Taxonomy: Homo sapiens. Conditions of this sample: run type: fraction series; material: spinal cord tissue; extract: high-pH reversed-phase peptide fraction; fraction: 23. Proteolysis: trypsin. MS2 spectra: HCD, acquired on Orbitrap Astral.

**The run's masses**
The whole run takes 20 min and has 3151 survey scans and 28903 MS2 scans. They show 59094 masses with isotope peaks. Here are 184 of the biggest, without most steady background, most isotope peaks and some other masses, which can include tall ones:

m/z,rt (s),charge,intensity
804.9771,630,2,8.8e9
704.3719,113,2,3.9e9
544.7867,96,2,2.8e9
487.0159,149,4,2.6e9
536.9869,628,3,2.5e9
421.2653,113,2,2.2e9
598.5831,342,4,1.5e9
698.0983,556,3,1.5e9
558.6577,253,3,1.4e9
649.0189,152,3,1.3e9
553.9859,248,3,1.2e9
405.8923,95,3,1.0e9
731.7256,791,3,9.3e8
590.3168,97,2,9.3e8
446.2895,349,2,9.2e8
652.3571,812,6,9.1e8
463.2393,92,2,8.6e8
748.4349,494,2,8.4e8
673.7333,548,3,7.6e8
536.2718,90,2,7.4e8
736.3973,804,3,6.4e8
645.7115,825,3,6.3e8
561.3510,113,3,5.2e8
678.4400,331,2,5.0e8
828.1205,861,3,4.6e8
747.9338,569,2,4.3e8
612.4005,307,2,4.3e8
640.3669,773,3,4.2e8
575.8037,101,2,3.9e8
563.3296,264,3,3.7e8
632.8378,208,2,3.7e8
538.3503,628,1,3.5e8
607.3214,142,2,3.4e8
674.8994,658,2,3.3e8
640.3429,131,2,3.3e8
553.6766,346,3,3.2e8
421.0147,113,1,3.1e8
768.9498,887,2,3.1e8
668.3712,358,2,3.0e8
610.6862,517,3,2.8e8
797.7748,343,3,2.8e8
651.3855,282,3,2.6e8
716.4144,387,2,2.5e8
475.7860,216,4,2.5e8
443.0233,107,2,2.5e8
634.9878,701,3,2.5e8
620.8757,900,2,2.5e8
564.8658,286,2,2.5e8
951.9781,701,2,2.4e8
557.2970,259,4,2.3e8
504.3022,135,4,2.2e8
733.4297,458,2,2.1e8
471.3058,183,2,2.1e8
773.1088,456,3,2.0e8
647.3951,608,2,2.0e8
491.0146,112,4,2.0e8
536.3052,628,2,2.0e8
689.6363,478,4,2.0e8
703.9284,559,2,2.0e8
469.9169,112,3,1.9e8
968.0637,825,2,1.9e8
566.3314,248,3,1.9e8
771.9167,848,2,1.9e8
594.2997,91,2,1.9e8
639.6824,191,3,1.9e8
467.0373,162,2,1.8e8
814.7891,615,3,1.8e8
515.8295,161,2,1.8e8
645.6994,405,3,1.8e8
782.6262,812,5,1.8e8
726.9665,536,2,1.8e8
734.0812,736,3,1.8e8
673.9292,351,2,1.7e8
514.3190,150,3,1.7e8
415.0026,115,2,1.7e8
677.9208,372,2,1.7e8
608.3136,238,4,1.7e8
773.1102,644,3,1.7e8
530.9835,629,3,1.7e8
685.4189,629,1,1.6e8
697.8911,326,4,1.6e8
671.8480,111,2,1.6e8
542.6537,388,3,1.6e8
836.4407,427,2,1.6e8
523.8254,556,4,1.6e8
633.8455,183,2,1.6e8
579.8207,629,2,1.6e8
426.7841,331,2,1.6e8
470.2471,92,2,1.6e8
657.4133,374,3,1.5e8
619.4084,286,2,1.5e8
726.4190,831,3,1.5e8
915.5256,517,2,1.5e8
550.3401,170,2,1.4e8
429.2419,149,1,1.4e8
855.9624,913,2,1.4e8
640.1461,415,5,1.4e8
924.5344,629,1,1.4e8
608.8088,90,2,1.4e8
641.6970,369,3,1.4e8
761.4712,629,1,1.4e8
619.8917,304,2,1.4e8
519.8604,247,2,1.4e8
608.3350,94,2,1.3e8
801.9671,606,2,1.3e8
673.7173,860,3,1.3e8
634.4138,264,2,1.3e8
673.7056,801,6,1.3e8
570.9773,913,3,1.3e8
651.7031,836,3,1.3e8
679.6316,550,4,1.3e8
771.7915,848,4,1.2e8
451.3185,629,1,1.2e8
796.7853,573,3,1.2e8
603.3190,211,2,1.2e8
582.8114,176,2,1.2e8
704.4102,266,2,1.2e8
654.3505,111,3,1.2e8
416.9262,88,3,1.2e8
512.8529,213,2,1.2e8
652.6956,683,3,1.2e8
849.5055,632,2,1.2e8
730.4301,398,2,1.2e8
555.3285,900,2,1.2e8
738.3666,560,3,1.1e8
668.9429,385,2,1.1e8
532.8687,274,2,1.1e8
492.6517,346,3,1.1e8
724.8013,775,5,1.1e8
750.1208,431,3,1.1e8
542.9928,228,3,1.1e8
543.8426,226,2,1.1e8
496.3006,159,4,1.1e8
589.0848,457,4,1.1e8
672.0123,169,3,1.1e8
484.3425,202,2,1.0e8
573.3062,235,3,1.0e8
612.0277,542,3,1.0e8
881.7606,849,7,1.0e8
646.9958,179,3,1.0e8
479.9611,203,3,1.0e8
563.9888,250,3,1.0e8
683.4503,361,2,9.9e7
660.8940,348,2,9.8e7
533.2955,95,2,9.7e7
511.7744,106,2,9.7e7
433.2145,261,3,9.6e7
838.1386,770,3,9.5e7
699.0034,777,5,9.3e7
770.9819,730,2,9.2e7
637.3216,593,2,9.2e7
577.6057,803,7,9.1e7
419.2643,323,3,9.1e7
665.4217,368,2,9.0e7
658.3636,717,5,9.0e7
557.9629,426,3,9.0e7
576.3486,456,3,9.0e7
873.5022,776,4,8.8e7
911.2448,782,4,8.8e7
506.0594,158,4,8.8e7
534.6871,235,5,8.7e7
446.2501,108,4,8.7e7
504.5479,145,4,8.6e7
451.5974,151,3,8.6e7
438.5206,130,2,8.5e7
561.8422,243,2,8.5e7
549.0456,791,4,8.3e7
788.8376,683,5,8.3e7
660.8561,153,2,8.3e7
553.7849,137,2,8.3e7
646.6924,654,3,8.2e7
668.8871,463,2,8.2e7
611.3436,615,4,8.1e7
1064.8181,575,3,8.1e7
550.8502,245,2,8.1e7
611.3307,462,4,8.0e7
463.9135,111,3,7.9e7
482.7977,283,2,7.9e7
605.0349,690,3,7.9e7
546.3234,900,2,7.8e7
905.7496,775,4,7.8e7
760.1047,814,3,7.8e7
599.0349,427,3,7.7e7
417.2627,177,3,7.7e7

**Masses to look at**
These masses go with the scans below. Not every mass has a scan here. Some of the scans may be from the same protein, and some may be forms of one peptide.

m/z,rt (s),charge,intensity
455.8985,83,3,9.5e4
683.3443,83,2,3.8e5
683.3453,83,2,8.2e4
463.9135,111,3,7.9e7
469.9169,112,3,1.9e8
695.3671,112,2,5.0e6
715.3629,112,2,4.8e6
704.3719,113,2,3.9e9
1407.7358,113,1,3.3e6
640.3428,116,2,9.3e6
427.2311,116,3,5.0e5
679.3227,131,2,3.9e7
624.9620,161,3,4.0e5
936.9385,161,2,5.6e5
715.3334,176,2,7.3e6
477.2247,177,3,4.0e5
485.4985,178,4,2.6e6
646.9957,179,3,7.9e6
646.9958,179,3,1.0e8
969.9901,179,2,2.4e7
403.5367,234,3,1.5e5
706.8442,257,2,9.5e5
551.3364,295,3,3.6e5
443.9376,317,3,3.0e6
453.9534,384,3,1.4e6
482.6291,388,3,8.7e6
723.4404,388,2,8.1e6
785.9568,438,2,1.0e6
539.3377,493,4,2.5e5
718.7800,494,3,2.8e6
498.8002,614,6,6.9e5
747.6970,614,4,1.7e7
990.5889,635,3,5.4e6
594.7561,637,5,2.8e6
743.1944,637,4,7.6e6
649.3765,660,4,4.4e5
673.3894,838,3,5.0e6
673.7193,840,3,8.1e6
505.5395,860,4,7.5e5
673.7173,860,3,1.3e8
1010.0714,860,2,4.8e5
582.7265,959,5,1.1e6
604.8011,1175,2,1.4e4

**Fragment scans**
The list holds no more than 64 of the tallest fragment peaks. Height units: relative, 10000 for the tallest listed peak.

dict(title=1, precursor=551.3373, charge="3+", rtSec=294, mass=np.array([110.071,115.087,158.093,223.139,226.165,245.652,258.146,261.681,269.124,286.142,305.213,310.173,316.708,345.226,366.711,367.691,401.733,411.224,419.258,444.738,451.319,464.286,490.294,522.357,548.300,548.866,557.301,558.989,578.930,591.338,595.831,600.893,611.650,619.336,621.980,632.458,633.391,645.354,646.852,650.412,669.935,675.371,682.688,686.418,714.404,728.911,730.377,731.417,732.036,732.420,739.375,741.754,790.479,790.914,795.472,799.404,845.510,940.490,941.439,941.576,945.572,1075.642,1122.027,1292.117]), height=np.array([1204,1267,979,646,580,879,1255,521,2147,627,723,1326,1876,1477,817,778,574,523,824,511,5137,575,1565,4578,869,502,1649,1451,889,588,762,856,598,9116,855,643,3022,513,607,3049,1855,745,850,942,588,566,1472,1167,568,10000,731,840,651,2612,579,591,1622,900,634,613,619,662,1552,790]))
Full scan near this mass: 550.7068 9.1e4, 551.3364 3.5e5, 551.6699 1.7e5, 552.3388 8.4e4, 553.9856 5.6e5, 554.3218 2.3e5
Candidate sequences:
- [TMTpro]-NAELLRQ[Deamidated]AK[TMTpro] (moderate, 75%)
- [TMTpro]-NAELLRQAK[TMTpro] as its M+1 isotope (very weak, 15%)
The extra dalton could be deamidation or an isotope peak.
Protein: Glial fibrillary acidic protein (GFAP, P14136)
Assigned peaks (first sequence):
226.165	y1++
261.681	y2++
305.213	intact tag
345.226	y6+++
419.258	b1
451.319	y1
490.294	b2
522.357	y2
591.338	a3
619.336	b3
633.391	y3-H2O
714.404	b4-H2O
732.420	b4
790.479	y4-NH3
845.510	b5

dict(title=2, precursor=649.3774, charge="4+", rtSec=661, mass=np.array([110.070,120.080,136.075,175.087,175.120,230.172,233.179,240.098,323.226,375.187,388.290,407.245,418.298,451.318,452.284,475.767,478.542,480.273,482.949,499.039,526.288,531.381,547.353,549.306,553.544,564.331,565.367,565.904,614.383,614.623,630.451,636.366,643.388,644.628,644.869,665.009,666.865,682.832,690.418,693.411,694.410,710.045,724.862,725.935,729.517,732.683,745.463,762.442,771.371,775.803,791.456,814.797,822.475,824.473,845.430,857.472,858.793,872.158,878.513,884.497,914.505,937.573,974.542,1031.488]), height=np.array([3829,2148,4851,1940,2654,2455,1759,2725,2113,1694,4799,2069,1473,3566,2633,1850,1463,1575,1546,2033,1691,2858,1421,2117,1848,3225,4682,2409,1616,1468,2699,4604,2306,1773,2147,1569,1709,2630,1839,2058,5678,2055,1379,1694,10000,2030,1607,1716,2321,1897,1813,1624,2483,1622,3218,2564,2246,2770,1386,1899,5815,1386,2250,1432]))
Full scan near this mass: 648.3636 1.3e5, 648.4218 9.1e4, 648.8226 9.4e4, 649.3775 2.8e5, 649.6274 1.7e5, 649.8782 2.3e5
Candidate sequences:
- [TMTpro]-FLEQQNK[TMTpro]ALAAELNQLR (strong, 90%)
Protein: Glial fibrillary acidic protein (GFAP, P14136)
Assigned peaks:
120.080	F immonium
175.120	y1
452.284	b1
547.353	b2-H2O
565.367	b2
643.388	y5
644.869	precursor-H2O++++
694.410	b3
822.475	b4
878.513	y13-NH3++
914.505	y8

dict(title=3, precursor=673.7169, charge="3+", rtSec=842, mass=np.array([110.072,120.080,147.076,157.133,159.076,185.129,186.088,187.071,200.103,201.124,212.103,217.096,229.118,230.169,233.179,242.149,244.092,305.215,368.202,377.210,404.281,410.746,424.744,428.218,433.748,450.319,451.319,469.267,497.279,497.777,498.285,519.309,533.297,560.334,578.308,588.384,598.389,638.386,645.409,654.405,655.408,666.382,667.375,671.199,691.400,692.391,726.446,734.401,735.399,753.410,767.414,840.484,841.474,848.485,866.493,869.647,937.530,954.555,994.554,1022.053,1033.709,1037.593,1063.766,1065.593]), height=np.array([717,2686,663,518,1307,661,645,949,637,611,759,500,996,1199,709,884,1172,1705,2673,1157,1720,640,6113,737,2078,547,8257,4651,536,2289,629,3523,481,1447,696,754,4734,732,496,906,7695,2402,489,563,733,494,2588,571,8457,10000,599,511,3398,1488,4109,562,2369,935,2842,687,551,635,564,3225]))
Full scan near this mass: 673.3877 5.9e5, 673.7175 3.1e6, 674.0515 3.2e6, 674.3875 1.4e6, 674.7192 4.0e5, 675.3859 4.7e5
Candidate sequences:
- [TMTpro]-VDFSLAGALN[Deamidated]AGFK[TMTpro] (very strong, 99%)
Protein: Glial fibrillary acidic protein (GFAP, P14136)
Assigned peaks:
120.080	F immonium
157.133	int LA-CO
159.076	int N[Deamidated]A-CO
185.129	int LA
187.071	int N[Deamidated]A
200.103	int AGA
201.124	int SL
229.118	int LN[Deamidated]
242.149	int LAG
244.092	int N[Deamidated]AG
305.215	intact tag
404.281	b1
451.319	y1
469.267	y6-NH3++
519.309	b2
533.297	y8-NH3++
598.389	y2
638.386	a3
655.408	y3
666.382	b3
726.446	y4
735.399	b4-H2O
753.410	b4
841.474	y5
848.485	b5-H2O
866.493	b5
937.530	b6
954.555	y6
994.554	b7
1037.593	a8
1065.593	b8

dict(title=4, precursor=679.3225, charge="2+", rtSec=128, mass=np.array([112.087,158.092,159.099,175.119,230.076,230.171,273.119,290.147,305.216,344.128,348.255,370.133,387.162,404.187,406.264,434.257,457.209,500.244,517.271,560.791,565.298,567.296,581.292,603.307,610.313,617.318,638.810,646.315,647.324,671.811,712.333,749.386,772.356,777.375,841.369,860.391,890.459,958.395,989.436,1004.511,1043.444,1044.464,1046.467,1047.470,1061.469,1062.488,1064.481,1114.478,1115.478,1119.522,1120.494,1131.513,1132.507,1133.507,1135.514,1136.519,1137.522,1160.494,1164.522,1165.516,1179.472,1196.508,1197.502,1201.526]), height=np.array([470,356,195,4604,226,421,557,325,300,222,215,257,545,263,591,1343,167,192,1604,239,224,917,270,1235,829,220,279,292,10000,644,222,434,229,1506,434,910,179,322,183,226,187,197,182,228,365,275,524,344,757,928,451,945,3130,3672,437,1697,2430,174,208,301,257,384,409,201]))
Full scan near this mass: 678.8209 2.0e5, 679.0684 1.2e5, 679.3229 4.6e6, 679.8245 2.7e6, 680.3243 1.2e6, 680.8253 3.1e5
Candidate sequences:
- [TMTpro]-EM[Oxidation]MELNDR (weak, 50%)
- [TMTpro]-EMM[Oxidation]ELNDR (weak, 50%)
These differ only in where the modification sits.
Protein: Glial fibrillary acidic protein (GFAP, P14136)
Assigned peaks (first sequence):
112.087	R-NH3 immonium
158.092	y1-NH3
175.119	y1
273.119	y2-NH3
290.147	y2
305.216	intact tag
387.162	y3-NH3
404.187	y3
406.264	a1
434.257	b1
500.244	y4-NH3
517.271	y4
581.292	b2
646.315	y5
647.324	precursor-CH4SO++
712.333	b3
777.375	b4-CH4SO
841.369	b4
860.391	y7-CH4SO
890.459	b5-CH4SO
1165.516	b7-H2O

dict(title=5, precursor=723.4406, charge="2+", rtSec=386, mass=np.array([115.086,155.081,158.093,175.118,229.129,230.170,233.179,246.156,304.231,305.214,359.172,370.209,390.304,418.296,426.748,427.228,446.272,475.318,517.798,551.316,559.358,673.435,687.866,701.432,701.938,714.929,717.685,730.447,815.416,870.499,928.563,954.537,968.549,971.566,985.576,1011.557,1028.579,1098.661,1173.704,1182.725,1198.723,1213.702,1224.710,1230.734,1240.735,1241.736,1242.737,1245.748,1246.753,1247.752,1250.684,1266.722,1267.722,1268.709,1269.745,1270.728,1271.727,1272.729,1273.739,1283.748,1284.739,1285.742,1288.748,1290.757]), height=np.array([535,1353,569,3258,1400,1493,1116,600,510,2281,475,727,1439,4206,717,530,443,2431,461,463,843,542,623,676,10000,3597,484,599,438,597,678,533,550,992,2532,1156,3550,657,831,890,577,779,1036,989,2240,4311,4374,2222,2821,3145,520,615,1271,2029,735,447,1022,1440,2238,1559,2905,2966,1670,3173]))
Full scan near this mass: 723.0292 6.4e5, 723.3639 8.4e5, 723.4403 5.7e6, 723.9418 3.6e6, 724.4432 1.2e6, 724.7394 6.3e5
Candidate sequences:
- [TMTpro]-LGPGTR[Deamidated]LSLAR (strong, 90%)
Protein: Glial fibrillary acidic protein (GFAP, P14136)
Assigned peaks:
158.093	y1-NH3
175.118	y1
229.129	y2-NH3
246.156	y2
305.214	intact tag
390.304	a1
418.296	b1
446.272	y4
475.318	b2
559.358	y5
714.929	precursor-NH3++
730.447	b5
870.499	b6-NH3
954.537	y9-NH3
971.566	y9
1011.557	y10-NH3
1028.579	y10
1182.725	b9-H2O

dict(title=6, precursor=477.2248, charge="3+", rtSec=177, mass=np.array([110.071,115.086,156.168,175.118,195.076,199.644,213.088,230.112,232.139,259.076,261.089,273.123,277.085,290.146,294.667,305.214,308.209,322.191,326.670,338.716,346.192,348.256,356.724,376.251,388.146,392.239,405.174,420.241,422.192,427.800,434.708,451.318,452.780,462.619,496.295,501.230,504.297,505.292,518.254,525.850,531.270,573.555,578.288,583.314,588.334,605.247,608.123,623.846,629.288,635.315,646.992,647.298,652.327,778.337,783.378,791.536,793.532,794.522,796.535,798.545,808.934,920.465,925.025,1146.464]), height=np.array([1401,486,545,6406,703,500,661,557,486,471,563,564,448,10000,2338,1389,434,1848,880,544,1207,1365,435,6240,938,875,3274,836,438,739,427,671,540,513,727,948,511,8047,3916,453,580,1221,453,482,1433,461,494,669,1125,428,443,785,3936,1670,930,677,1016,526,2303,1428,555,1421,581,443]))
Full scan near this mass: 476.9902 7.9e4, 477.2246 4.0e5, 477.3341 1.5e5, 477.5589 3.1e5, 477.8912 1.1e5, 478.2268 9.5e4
Candidate sequences:
- [TMTpro]-AEM[Oxidation]MELN[Deamidated]DR (very strong, 99%)
Protein: Glial fibrillary acidic protein (GFAP, P14136)
Assigned peaks:
175.118	y1
259.076	int EM[Oxidation]-H2O
261.089	int ME
277.085	int EM[Oxidation]
290.146	y2
305.214	intact tag
348.256	a1
376.251	b1
388.146	y3-NH3
405.174	y3
501.230	y4-NH3
505.292	b2
518.254	y4
588.334	b3-CH4SO
629.288	y5-H2O
647.298	y5
652.327	b3
778.337	y6

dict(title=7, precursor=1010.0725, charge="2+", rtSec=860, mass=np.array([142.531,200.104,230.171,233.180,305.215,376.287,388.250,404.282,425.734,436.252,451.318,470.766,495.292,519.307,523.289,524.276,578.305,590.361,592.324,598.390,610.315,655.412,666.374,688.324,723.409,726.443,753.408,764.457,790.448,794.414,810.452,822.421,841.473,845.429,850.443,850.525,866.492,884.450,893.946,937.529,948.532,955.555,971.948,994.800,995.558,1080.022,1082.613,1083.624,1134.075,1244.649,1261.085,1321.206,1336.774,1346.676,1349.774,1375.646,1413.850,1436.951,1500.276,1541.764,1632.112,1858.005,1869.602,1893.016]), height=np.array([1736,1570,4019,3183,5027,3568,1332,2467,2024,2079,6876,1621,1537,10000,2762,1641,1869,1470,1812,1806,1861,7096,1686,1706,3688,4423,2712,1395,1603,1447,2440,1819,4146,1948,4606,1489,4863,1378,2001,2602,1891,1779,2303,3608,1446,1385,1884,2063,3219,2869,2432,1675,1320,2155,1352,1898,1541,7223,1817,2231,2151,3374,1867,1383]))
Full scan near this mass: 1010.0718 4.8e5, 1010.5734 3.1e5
The same neutral mass as scan 3, in a different charge state and at about the same time. Shared peaks include that scan's b4, b5, b6, y1, y2, y3, y4 and y5.
Candidate sequences:
- [TMTpro]-VDFSLAGALN[Deamidated]AGFK[TMTpro] (very strong, 99%)
Protein: Glial fibrillary acidic protein (GFAP, P14136)
Assigned peaks:
200.104	int AGA
305.215	intact tag
376.287	a1
404.282	b1
451.318	y1
519.307	b2
598.390	y2
655.412	y3
666.374	b3
726.443	y4
753.408	b4
841.473	y5
866.492	b5
937.529	b6
1082.613	y8
1083.624	y8 iso1

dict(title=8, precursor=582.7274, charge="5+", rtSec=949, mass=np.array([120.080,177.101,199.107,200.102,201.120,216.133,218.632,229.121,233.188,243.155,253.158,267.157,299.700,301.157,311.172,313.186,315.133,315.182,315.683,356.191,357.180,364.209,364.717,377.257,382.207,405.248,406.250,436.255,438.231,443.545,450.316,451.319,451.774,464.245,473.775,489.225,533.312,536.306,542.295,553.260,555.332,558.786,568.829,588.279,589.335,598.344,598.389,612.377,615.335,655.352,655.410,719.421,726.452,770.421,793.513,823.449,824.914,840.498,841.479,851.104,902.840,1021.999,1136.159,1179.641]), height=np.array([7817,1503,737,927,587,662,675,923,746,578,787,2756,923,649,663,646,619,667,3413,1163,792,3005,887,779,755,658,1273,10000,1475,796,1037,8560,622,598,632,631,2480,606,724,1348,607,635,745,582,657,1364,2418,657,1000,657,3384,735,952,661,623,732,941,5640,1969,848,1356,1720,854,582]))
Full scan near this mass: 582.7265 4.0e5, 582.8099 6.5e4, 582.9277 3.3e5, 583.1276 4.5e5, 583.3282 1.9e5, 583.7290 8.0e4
Candidate sequences:
- [TMTpro]-MPPPLPTRVDFSLAGALN[Deamidated]AGFK[TMTpro] as its M+1 isotope (moderate, 80%)
Protein: Glial fibrillary acidic protein (GFAP, P14136), if the peptide is right
Assigned peaks:
120.080	F immonium
199.107	int PT
200.102	int AGA
229.121	int LN[Deamidated]
299.700	y2++
313.186	int LAGA
357.180	int GALN[Deamidated]
405.248	int PPPL
436.255	b1
451.319	y1
533.312	b2
589.335	b8-NH3++
598.389	y2
655.410	y3
726.452	y4
840.498	b5
841.479	y5
1179.641	y20-H2O++

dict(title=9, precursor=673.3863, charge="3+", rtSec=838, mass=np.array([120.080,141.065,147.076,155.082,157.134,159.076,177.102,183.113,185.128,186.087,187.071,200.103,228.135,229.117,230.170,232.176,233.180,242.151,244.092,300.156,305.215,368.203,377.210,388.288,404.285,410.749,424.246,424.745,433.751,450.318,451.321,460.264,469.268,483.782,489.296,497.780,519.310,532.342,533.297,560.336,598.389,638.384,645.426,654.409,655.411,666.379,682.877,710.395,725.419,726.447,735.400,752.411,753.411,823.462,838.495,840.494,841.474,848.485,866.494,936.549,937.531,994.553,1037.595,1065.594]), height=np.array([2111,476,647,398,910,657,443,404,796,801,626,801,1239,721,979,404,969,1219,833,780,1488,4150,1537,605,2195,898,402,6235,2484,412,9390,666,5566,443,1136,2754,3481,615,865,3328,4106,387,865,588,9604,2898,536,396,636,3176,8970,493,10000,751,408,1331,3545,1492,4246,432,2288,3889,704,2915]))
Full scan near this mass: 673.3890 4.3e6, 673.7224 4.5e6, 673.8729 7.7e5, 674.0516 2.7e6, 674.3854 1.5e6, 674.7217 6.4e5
Against scan 3, this peptide measures about 0.99 Da lighter. Recurring here: that scan's b5, b6, b7, b8, y1, y2, y3 and y4. Moved by the same mass: that scan's y5 to 840.494.
Candidate sequences:
- [TMTpro]-VDFSLAGALNAGFK[TMTpro] (very strong, 99%)
Protein: Glial fibrillary acidic protein (GFAP, P14136)
Assigned peaks:
120.080	F immonium
157.134	int LA-CO
185.128	int LA
186.087	int NA
200.103	int AGA
228.135	int LN
242.151	int LAG
305.215	intact tag
404.285	b1
451.321	y1
519.310	b2
598.389	y2
638.384	a3
655.411	y3
666.379	b3
725.419	a4
726.447	y4
735.400	b4-H2O
753.411	b4
823.462	y5-NH3
838.495	a5
840.494	y5
848.485	b5-H2O
866.494	b5
936.549	y6-NH3
937.531	b6
994.553	b7
1037.595	a8
1065.594	b8

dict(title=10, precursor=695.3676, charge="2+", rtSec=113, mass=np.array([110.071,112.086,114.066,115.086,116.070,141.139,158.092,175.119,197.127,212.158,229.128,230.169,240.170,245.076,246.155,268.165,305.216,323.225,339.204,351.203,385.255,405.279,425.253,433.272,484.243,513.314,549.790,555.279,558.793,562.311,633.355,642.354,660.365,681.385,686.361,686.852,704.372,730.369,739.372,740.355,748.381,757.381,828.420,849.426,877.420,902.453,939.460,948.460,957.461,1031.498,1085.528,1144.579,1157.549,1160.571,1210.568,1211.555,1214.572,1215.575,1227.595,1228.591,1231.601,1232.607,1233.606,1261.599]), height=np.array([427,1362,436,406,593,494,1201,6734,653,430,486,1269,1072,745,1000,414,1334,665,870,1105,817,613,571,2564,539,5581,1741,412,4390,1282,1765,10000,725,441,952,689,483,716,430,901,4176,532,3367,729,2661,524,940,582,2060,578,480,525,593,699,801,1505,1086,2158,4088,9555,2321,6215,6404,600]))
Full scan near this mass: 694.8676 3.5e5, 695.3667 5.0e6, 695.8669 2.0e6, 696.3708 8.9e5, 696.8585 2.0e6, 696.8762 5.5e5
Candidate sequences:
- [TMTpro]-QEADEAT[Dehydrated]LAR (strong, 90%)
Protein: Glial fibrillary acidic protein (GFAP, P14136)
Assigned peaks:
112.086	R-NH3 immonium
158.092	y1-NH3
175.119	y1
197.127	int T[Dehydrated]L
229.128	y2-NH3
245.076	int DE
246.155	y2
268.165	int AT[Dehydrated]L
305.216	intact tag
339.204	int AT[Dehydrated]LA
405.279	a1
425.253	y4-NH3
433.272	b1
513.314	y5
562.311	b2
633.355	b3
642.354	y6
686.361	precursor-H2O++
686.852	precursor-NH3++
730.369	b4-H2O
739.372	y7-H2O
740.355	y7-NH3
748.381	b4
757.381	y7
828.420	y8
849.426	a5
877.420	b5
939.460	y9-H2O
948.460	b6
957.461	y9
1031.498	b7
1144.579	b8

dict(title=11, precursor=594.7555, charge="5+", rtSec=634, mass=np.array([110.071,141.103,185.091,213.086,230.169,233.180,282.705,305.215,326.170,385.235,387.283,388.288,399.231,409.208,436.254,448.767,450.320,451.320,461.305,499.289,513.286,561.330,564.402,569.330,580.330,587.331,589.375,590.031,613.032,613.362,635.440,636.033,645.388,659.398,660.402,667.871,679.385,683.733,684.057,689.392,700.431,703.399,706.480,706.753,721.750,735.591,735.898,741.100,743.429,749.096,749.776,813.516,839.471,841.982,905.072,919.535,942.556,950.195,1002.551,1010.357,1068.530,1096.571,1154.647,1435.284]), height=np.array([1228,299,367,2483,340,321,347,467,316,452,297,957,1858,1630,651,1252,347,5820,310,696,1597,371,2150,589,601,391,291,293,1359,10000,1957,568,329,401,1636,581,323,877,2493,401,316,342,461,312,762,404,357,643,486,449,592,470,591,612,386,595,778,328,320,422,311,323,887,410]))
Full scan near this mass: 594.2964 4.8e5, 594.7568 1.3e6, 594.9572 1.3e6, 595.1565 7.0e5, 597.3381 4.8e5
Candidate sequences:
- [TMTpro]-QQVHVELD[Dehydrated]VAK[TMTpro]PDLTAALK[TMTpro] (moderate, 80%)
Protein: Glial fibrillary acidic protein (GFAP, P14136), if the peptide is right
Assigned peaks:
110.071	H immonium
185.091	int PD-CO
213.086	int PD
282.705	y2++
305.215	intact tag
326.170	int PDL
399.231	b4++
448.767	b5++
451.320	y1
513.286	b6++
561.330	b2
564.402	y2
613.362	b11+++
635.440	y3
645.388	int K[TMTpro]PD
660.402	b3
667.871	b9++
684.057	b13+++
700.431	int D[Dehydrated]VAK[TMTpro]
703.399	b10++
706.480	y4
721.750	b14+++
919.535	b11++

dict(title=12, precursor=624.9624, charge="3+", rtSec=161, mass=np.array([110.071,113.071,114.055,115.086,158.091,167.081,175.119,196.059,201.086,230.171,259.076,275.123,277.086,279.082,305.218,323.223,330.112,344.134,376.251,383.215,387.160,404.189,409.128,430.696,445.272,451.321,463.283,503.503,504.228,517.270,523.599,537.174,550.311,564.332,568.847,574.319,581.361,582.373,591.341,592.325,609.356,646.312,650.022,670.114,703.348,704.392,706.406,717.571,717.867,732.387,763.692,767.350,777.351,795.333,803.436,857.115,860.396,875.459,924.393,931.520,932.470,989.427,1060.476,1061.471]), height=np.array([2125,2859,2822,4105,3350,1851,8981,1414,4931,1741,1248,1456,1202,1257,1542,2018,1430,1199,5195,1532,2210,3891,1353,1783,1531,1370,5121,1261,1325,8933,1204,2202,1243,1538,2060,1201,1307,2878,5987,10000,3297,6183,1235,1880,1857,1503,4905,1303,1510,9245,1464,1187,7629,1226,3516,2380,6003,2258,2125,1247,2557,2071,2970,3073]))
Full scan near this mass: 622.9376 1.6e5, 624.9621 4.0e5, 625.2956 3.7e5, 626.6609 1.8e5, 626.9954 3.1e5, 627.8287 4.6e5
Candidate sequences:
- [TMTpro]-ASER[Deamidated]AEM[Oxidation]MELNDR (strong, 85%)
Protein: Glial fibrillary acidic protein (GFAP, P14136)
Assigned peaks:
158.091	y1-NH3
175.119	y1
201.086	int AE
259.076	int EM[Oxidation]-H2O
277.086	int EM[Oxidation]
279.082	int M[Oxidation]M
376.251	b1
387.160	y3-NH3
404.189	y3
445.272	b2-H2O
463.283	b2
517.270	y4
564.332	a3
574.319	b3-H2O
592.325	b3
646.312	y5
732.387	b4-NH3
777.351	y6
860.396	y7-CH4SO
924.393	y7
932.470	b6-NH3
989.427	y8-CH4SO
1060.476	y9-CH4SO
1061.471	y9-CH4SO iso1

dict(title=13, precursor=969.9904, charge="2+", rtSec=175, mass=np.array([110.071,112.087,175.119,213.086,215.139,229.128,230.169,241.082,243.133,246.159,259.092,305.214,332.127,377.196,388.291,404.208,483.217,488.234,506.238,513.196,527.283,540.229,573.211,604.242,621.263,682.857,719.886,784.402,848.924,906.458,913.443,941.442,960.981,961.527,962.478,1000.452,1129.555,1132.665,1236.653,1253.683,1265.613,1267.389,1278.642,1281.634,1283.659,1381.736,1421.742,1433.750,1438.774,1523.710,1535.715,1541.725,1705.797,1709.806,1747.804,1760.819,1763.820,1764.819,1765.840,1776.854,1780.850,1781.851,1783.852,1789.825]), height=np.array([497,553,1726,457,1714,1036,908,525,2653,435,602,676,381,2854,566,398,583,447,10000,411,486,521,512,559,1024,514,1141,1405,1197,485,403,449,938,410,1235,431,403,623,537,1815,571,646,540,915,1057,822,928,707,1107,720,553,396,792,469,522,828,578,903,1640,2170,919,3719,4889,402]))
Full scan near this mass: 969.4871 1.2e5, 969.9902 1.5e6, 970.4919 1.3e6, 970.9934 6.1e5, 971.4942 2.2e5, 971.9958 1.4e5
Candidate sequences:
- LEEEGQSLK[TMTpro]DEMAR (very strong, 99%)
Protein: Glial fibrillary acidic protein (GFAP, P14136)
Assigned peaks:
112.087	R-NH3 immonium
175.119	y1
215.139	a2
229.128	y2-NH3
241.082	int EE-H2O
243.133	b2
246.159	y2
259.092	int EE
305.214	intact tag
332.127	int EMA
377.196	y3
488.234	y4-H2O
506.238	y4
540.229	b5-H2O
604.242	y5-NH3
621.263	y5
682.857	y9-NH3++
719.886	y10++
784.402	y11++
848.924	y12++
913.443	y13++
960.981	precursor-H2O++
1236.653	y8-NH3
1253.683	y8
1381.736	y9
1421.742	y10-NH3
1433.750	b10
1438.774	y10

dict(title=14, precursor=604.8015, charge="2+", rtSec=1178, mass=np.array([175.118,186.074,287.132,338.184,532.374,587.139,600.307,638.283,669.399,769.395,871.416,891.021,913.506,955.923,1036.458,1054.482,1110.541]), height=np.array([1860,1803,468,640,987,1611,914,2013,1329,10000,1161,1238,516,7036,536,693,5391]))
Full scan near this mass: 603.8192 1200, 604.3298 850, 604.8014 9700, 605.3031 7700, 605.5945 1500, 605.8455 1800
Candidate sequences:
- [TMTpro]-HEANDYR (strong, 90%)
Protein: Glial fibrillary acidic protein (GFAP, P14136)
Assigned peaks:
175.118	y1
338.184	y2
638.283	y5
871.416	b5

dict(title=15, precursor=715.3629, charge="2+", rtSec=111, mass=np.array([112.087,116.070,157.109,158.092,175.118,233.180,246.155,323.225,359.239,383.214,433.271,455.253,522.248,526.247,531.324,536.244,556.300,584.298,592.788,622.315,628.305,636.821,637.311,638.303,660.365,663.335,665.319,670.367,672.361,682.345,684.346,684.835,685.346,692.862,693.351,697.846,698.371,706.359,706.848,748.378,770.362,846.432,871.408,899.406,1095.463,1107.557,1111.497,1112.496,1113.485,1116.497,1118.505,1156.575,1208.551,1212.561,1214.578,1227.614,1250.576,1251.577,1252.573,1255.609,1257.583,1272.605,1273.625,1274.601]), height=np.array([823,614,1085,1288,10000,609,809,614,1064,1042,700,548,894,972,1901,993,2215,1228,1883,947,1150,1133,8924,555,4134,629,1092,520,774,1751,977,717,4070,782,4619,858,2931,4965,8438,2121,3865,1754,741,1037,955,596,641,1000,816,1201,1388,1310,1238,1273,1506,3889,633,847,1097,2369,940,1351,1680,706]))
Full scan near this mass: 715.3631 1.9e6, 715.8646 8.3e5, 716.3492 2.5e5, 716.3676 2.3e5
Relative to scan 10, the neutral mass is about 39.99 Da heavier. The peaks in common include scan 10's b1, y1 and y2.
Candidate sequences:
- [TMTpro]-QEADEATLAR, carrying a sodium ion in place of a proton (+21.982 Da) at an undetermined site (strong, 90%)
Protein: Glial fibrillary acidic protein (GFAP, P14136)
Assigned peaks:
112.087	R-NH3 immonium
157.109	y1-H2O
158.092	y1-NH3
175.118	y1
246.155	y2
359.239	y3
433.271	b1
531.324	y5
556.300	a2
584.298	b2
638.303	b3-NH3
660.365	y6
706.359	precursor-H2O++
706.848	precursor-NH3++
770.362	b4
846.432	y8
871.408	a5
899.406	b5
1227.614	a9
1255.609	b9

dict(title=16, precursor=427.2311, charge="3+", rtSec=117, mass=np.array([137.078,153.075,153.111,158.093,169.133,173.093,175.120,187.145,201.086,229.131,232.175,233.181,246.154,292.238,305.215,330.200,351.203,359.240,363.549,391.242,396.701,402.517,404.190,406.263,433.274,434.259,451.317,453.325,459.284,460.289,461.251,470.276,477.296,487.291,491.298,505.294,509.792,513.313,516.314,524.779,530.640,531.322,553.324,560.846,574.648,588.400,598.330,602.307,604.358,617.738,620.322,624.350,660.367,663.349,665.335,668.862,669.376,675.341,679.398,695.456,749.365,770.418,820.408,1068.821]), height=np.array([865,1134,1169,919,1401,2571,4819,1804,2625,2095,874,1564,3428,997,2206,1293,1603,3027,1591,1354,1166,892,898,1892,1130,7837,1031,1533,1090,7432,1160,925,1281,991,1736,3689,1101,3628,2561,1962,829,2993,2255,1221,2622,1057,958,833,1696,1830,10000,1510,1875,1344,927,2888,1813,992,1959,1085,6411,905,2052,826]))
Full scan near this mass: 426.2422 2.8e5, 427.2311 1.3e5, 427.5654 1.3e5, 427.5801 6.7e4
Compared with scan 15, this peptide measures about 150.04 Da lighter. The peaks in common include that scan's y1, y2, y3, y5 and y6. Moved by the same mass: that scan's b2 to 434.259 (b1 here), b4 to 620.322 (b3 here), b5 to 749.365 (b4 here).
Candidate sequences:
- [TMTpro]-EADEATLAR (very strong, 99%)
Protein: Glial fibrillary acidic protein (GFAP, P14136)
Assigned peaks:
158.093	y1-NH3
173.093	int AT
175.120	y1
201.086	int EA
229.131	y2-NH3
246.154	y2
305.215	intact tag
359.240	y3
406.263	a1
434.259	b1
460.289	y4
477.296	a2
505.294	b2
513.313	y5-H2O
531.322	y5
602.307	b3-H2O
620.322	b3
660.367	y6
749.365	b4
820.408	b5

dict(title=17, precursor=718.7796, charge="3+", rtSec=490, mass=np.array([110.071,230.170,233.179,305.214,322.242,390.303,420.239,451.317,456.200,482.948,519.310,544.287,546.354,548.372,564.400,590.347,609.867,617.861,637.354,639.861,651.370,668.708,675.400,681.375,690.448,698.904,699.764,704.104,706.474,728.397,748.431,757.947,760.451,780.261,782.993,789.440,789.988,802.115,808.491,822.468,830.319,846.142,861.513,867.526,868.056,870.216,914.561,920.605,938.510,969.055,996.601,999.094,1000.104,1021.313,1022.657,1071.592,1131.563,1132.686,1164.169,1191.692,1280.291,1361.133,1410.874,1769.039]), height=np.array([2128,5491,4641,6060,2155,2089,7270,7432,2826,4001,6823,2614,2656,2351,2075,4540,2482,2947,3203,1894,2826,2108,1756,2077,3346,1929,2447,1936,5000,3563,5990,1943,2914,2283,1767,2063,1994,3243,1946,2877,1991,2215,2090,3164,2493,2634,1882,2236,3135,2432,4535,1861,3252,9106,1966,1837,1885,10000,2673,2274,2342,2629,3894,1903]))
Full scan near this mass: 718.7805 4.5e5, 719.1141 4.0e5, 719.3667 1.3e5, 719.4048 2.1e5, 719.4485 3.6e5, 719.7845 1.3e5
Candidate sequences:
- [TMTpro]-DVAK[TMTpro]PDLTAALK[TMTpro] (very strong, 99%)
Protein: Glial fibrillary acidic protein (GFAP, P14136)
Assigned peaks:
305.214	intact tag
420.239	b1
451.317	y1
519.310	b2
564.400	y2
590.347	b3
617.861	b6++
706.474	y4
760.451	b9++
782.993	y9++
868.056	y11++
920.605	y6
1022.657	b4
1132.686	y8

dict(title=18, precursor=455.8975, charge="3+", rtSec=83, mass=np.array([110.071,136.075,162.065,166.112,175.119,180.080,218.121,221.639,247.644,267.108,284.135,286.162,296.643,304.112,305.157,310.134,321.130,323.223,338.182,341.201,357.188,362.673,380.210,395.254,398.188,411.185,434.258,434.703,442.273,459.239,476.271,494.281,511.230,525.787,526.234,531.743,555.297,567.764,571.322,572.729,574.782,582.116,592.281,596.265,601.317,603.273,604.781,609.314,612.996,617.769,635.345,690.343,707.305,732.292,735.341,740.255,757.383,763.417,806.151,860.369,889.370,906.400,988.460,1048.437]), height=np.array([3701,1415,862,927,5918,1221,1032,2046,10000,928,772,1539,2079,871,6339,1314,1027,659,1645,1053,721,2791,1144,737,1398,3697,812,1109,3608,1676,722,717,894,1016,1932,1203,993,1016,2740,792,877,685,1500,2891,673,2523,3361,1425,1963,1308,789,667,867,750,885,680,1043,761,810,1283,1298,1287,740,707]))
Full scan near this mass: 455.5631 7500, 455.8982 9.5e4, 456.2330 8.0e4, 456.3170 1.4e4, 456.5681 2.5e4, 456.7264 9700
Candidate sequences:
- [TMTpro]-HEAN[Deamidated]DYRR (very strong, 99%)
Protein: Glial fibrillary acidic protein (GFAP, P14136)
Assigned peaks:
110.071	H immonium
136.075	Y immonium
166.112	y2++
175.119	y1
221.639	b1++
247.644	y3++
286.162	b2++
296.643	y4-NH3++
305.157	y4++
362.673	y5++
398.188	y6++
442.273	b1
476.271	y3-H2O
494.281	y3
571.322	b2
592.281	y4-NH3
609.314	y4
707.305	y5-NH3
757.383	b4
906.400	y7-H2O

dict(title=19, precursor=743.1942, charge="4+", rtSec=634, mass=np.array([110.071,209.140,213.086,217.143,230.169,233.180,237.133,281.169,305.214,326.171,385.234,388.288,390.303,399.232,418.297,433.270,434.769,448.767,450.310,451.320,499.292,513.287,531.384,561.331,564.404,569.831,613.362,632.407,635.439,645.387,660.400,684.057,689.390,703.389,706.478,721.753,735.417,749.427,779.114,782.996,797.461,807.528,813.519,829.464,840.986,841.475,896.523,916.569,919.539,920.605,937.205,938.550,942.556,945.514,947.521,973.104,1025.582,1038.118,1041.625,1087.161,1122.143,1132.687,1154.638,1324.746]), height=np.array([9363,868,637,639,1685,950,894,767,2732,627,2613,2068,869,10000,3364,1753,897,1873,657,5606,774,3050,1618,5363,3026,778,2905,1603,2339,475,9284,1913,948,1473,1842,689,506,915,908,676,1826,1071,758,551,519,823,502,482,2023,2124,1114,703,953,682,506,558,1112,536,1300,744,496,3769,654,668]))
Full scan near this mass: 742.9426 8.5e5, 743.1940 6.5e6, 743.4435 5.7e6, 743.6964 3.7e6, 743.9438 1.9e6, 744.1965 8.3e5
Against scan 17, this peptide measures about 815.43 Da heavier. The peaks in common include scan 17's y1, y2, y4, y6, y8 and y9++.
Candidate sequences:
- [TMTpro]-QQVHVELD[Dehydrated]VAK[TMTpro]PDLTAALK[TMTpro] (strong, 85%)
Protein: Glial fibrillary acidic protein (GFAP, P14136)
Assigned peaks:
110.071	H immonium
209.140	int VH-CO
213.086	int PD
237.133	int VH
305.214	intact tag
326.171	int PDL
399.232	b4++
433.270	b1
448.767	b5++
451.320	y1
513.287	b6++
561.331	b2
564.404	y2
569.831	b7++
613.362	b11+++
632.407	a3
635.439	y3
645.387	int K[TMTpro]PD
660.400	b3
684.057	b13+++
703.389	b10++
706.478	y4
721.753	b14+++
779.114	b16+++
782.996	y9++
797.461	b4
807.528	y5
896.523	b5
916.569	y12++
919.539	b11++
920.605	y6
973.104	y13++
1025.582	b6
1087.161	y15++
1132.687	y8

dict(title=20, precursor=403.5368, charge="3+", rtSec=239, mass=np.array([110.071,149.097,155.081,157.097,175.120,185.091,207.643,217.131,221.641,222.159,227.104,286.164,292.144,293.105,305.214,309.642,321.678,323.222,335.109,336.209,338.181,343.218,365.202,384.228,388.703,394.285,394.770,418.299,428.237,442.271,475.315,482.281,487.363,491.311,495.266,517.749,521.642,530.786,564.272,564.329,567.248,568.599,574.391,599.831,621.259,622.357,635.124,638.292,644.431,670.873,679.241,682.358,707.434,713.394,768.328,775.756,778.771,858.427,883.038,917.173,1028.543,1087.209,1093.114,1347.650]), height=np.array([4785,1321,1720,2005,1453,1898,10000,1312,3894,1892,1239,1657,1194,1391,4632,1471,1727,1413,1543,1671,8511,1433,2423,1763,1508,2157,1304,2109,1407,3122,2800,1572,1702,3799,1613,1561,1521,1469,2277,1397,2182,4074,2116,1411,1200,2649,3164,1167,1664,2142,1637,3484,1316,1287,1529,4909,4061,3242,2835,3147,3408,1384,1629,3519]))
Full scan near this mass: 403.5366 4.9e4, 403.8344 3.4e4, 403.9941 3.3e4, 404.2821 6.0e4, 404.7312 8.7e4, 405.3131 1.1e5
The same neutral mass as scan 14, in a different charge state, but 16 min earlier. Shared peaks include scan 14's y1, y2 and y5.
Candidate sequences:
- [TMTpro]-HEANDYR (very strong, 99%)
Protein: Glial fibrillary acidic protein (GFAP, P14136)
Assigned peaks:
110.071	H immonium
175.120	y1
221.641	b1++
227.104	y3++
286.164	b2++
305.214	intact tag
321.678	b3++
338.181	y2
442.271	b1
517.749	b6++
567.248	y4
621.259	y5-NH3
638.292	y5

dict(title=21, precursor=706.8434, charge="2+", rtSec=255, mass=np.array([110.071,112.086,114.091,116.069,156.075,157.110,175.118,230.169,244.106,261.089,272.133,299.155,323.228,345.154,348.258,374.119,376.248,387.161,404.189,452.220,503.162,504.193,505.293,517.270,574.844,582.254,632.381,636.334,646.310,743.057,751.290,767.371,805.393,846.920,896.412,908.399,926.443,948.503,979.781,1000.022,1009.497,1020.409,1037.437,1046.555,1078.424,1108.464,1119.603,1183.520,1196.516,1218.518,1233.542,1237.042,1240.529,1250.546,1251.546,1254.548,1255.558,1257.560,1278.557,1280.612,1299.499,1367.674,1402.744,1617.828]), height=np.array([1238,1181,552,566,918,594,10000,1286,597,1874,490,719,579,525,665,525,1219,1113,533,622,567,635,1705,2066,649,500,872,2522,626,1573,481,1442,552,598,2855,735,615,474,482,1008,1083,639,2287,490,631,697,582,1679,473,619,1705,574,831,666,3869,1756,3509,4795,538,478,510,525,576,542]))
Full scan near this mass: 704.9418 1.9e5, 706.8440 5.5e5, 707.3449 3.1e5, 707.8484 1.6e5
Against scan 6, this peptide measures about 16.98 Da lighter. The peaks in common include that scan's b1, b2 and y1.
Candidate sequences:
- [TMTpro]-AEMMELNDR (very strong, 99%)
Protein: Glial fibrillary acidic protein (GFAP, P14136)
Assigned peaks:
112.086	R-NH3 immonium
157.110	y1-H2O
175.118	y1
272.133	y2-H2O
348.258	a1
376.248	b1
387.161	y3-NH3
404.189	y3
505.293	b2
517.270	y4
636.334	b3
646.310	y5
767.371	b4
896.412	b5
908.399	y7
1009.497	b6
1020.409	y8-NH3
1037.437	y8

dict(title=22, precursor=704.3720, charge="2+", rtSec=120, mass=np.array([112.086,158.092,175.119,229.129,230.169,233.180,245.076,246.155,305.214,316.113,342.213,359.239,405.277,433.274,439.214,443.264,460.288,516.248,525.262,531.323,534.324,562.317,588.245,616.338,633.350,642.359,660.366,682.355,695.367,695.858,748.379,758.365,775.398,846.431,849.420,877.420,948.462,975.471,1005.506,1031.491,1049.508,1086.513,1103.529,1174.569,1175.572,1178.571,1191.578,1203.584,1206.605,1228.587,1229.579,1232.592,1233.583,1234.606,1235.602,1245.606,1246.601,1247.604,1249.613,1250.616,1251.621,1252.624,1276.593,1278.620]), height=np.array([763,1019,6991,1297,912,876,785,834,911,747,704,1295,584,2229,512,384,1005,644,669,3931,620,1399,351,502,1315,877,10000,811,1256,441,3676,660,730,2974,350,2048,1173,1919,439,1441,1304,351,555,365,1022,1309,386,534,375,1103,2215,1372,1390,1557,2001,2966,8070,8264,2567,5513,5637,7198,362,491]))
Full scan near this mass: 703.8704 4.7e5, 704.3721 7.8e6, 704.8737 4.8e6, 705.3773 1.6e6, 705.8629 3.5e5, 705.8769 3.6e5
Against scan 10, this peptide measures about 18.01 Da heavier. The peaks in common include that scan's b1, b2, b3, b4, b5, b6, y1 and y2. Shifted by that mass: scan 10's b7 to 1049.508, y5 to 531.323, y6 to 660.366, y7 to 775.398, y8 to 846.431.
Candidate sequences:
- [TMTpro]-QEADEATLAR (very strong, 99%)
Protein: Glial fibrillary acidic protein (GFAP, P14136)
Assigned peaks:
112.086	R-NH3 immonium
158.092	y1-NH3
175.119	y1
229.129	y2-NH3
245.076	int DE
246.155	y2
305.214	intact tag
316.113	int EAD
342.213	y3-NH3
359.239	y3
405.277	a1
433.274	b1
443.264	y4-NH3
460.288	y4
531.323	y5
534.324	a2
562.317	b2
633.350	b3
642.359	y6-H2O
660.366	y6
695.367	precursor-H2O++
695.858	precursor-NH3++
748.379	b4
758.365	y7-NH3
775.398	y7
846.431	y8
849.420	a5
877.420	b5
948.462	b6
975.471	y9
1031.491	b7-H2O
1049.508	b7

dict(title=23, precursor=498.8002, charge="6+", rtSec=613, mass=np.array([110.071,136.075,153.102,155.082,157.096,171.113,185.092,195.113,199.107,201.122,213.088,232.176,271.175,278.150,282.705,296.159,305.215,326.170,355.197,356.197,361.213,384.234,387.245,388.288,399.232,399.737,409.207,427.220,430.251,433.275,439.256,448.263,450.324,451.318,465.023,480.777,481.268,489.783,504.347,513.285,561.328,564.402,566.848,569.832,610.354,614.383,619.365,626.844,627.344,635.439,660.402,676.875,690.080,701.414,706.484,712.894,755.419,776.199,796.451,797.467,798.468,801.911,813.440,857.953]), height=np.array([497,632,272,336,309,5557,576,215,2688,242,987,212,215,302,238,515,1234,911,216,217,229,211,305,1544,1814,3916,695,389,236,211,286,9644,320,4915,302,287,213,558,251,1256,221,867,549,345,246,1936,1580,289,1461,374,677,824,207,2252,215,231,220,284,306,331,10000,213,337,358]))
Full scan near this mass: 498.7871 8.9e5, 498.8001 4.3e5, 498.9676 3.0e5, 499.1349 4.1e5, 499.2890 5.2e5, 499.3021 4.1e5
Compared with scan 19, the neutral mass is about 18.01 Da heavier. The peaks in common include scan 19's b4, b4++, b6++, b7++, y1, y2, y3 and y4. Moved by the same mass, divided by the ion's charge: scan 19's b11+++ to 619.365.
Candidate sequences:
- [TMTpro]-QQVHVELDVAK[TMTpro]PDLTAALK[TMTpro] (very strong, 99%)
Protein: Glial fibrillary acidic protein (GFAP, P14136)
Assigned peaks:
110.071	H immonium
282.705	y2++
305.215	intact tag
326.170	int PDL
399.232	b4++
427.220	int PDLT
433.275	b1
451.318	y1
513.285	b6++
561.328	b2
564.402	y2
566.848	y8++
569.832	b7++
619.365	b11+++
627.344	b8++
635.439	y3
660.402	b3
676.875	b9++
706.484	y4
797.467	b4

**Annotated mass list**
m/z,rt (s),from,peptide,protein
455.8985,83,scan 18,[TMTpro]-HEAN[Deamidated]DYRR,GFAP
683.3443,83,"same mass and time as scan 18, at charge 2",[TMTpro]-HEAN[Deamidated]DYRR,GFAP
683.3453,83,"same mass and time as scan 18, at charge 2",[TMTpro]-HEAN[Deamidated]DYRR,GFAP
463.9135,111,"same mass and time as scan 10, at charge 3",[TMTpro]-QEADEAT[Dehydrated]LAR,GFAP
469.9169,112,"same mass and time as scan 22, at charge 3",[TMTpro]-QEADEATLAR,GFAP
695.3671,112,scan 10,[TMTpro]-QEADEAT[Dehydrated]LAR,GFAP
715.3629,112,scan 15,[TMTpro]-QEADEATLAR with a sodium ion in place of a proton (+21.982 Da); the site is not settled,GFAP
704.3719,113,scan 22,[TMTpro]-QEADEATLAR,GFAP
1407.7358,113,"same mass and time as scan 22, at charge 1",[TMTpro]-QEADEATLAR,GFAP
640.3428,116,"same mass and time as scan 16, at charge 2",[TMTpro]-EADEATLAR,GFAP
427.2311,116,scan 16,[TMTpro]-EADEATLAR,GFAP
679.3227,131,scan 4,[TMTpro]-EM[Oxidation]MELNDR (site uncertain),GFAP
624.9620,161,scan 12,[TMTpro]-ASER[Deamidated]AEM[Oxidation]MELNDR,GFAP
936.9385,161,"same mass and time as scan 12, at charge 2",[TMTpro]-ASER[Deamidated]AEM[Oxidation]MELNDR,GFAP
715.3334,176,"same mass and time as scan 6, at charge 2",[TMTpro]-AEM[Oxidation]MELN[Deamidated]DR,GFAP
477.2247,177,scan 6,[TMTpro]-AEM[Oxidation]MELN[Deamidated]DR,GFAP
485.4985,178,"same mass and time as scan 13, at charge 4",LEEEGQSLK[TMTpro]DEMAR,GFAP
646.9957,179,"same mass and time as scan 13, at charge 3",LEEEGQSLK[TMTpro]DEMAR,GFAP
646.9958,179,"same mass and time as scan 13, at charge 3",LEEEGQSLK[TMTpro]DEMAR,GFAP
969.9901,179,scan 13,LEEEGQSLK[TMTpro]DEMAR,GFAP
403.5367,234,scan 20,[TMTpro]-HEANDYR,GFAP
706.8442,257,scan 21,[TMTpro]-AEMMELNDR,GFAP
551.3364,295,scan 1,[TMTpro]-NAELLRQ[Deamidated]AK[TMTpro] (uncertain),GFAP
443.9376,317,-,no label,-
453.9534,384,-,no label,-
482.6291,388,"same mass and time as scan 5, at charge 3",[TMTpro]-LGPGTR[Deamidated]LSLAR,GFAP
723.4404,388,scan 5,[TMTpro]-LGPGTR[Deamidated]LSLAR,GFAP
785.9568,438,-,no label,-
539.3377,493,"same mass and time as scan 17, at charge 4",[TMTpro]-DVAK[TMTpro]PDLTAALK[TMTpro],GFAP
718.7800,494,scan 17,[TMTpro]-DVAK[TMTpro]PDLTAALK[TMTpro],GFAP
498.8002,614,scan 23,[TMTpro]-QQVHVELDVAK[TMTpro]PDLTAALK[TMTpro],GFAP
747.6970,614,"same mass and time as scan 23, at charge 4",[TMTpro]-QQVHVELDVAK[TMTpro]PDLTAALK[TMTpro],GFAP
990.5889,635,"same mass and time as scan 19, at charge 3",[TMTpro]-QQVHVELD[Dehydrated]VAK[TMTpro]PDLTAALK[TMTpro],GFAP
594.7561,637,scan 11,[TMTpro]-QQVHVELD[Dehydrated]VAK[TMTpro]PDLTAALK[TMTpro] (uncertain),"GFAP, if the peptide is right"
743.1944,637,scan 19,[TMTpro]-QQVHVELD[Dehydrated]VAK[TMTpro]PDLTAALK[TMTpro],GFAP
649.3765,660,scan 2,[TMTpro]-FLEQQNK[TMTpro]ALAAELNQLR,GFAP
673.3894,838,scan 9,[TMTpro]-VDFSLAGALNAGFK[TMTpro],GFAP
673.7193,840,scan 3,[TMTpro]-VDFSLAGALN[Deamidated]AGFK[TMTpro],GFAP
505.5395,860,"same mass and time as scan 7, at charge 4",[TMTpro]-VDFSLAGALN[Deamidated]AGFK[TMTpro],GFAP
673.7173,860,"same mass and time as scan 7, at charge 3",[TMTpro]-VDFSLAGALN[Deamidated]AGFK[TMTpro],GFAP
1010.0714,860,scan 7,[TMTpro]-VDFSLAGALN[Deamidated]AGFK[TMTpro],GFAP
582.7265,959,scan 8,[TMTpro]-MPPPLPTRVDFSLAGALN[Deamidated]AGFK[TMTpro] as its M+1 isotope (uncertain),"GFAP, if the peptide is right"
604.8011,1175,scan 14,[TMTpro]-HEANDYR,GFAP

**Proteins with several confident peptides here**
- Scans 1, 2, 3, 4, 5, 6, 7, 9, 10, 12, 13, 14, 15, 16, 17, 18, 19, 20, 21, 22 and 23: 14 peptides of Glial fibrillary acidic protein (GFAP, P14136). These scans cover residues 31-41, 50-63, 67-79, 89-105, 174-183, 218-236, 271-287 and 331-344 of its 432 residues. Scans 8 and 11 may belong here too.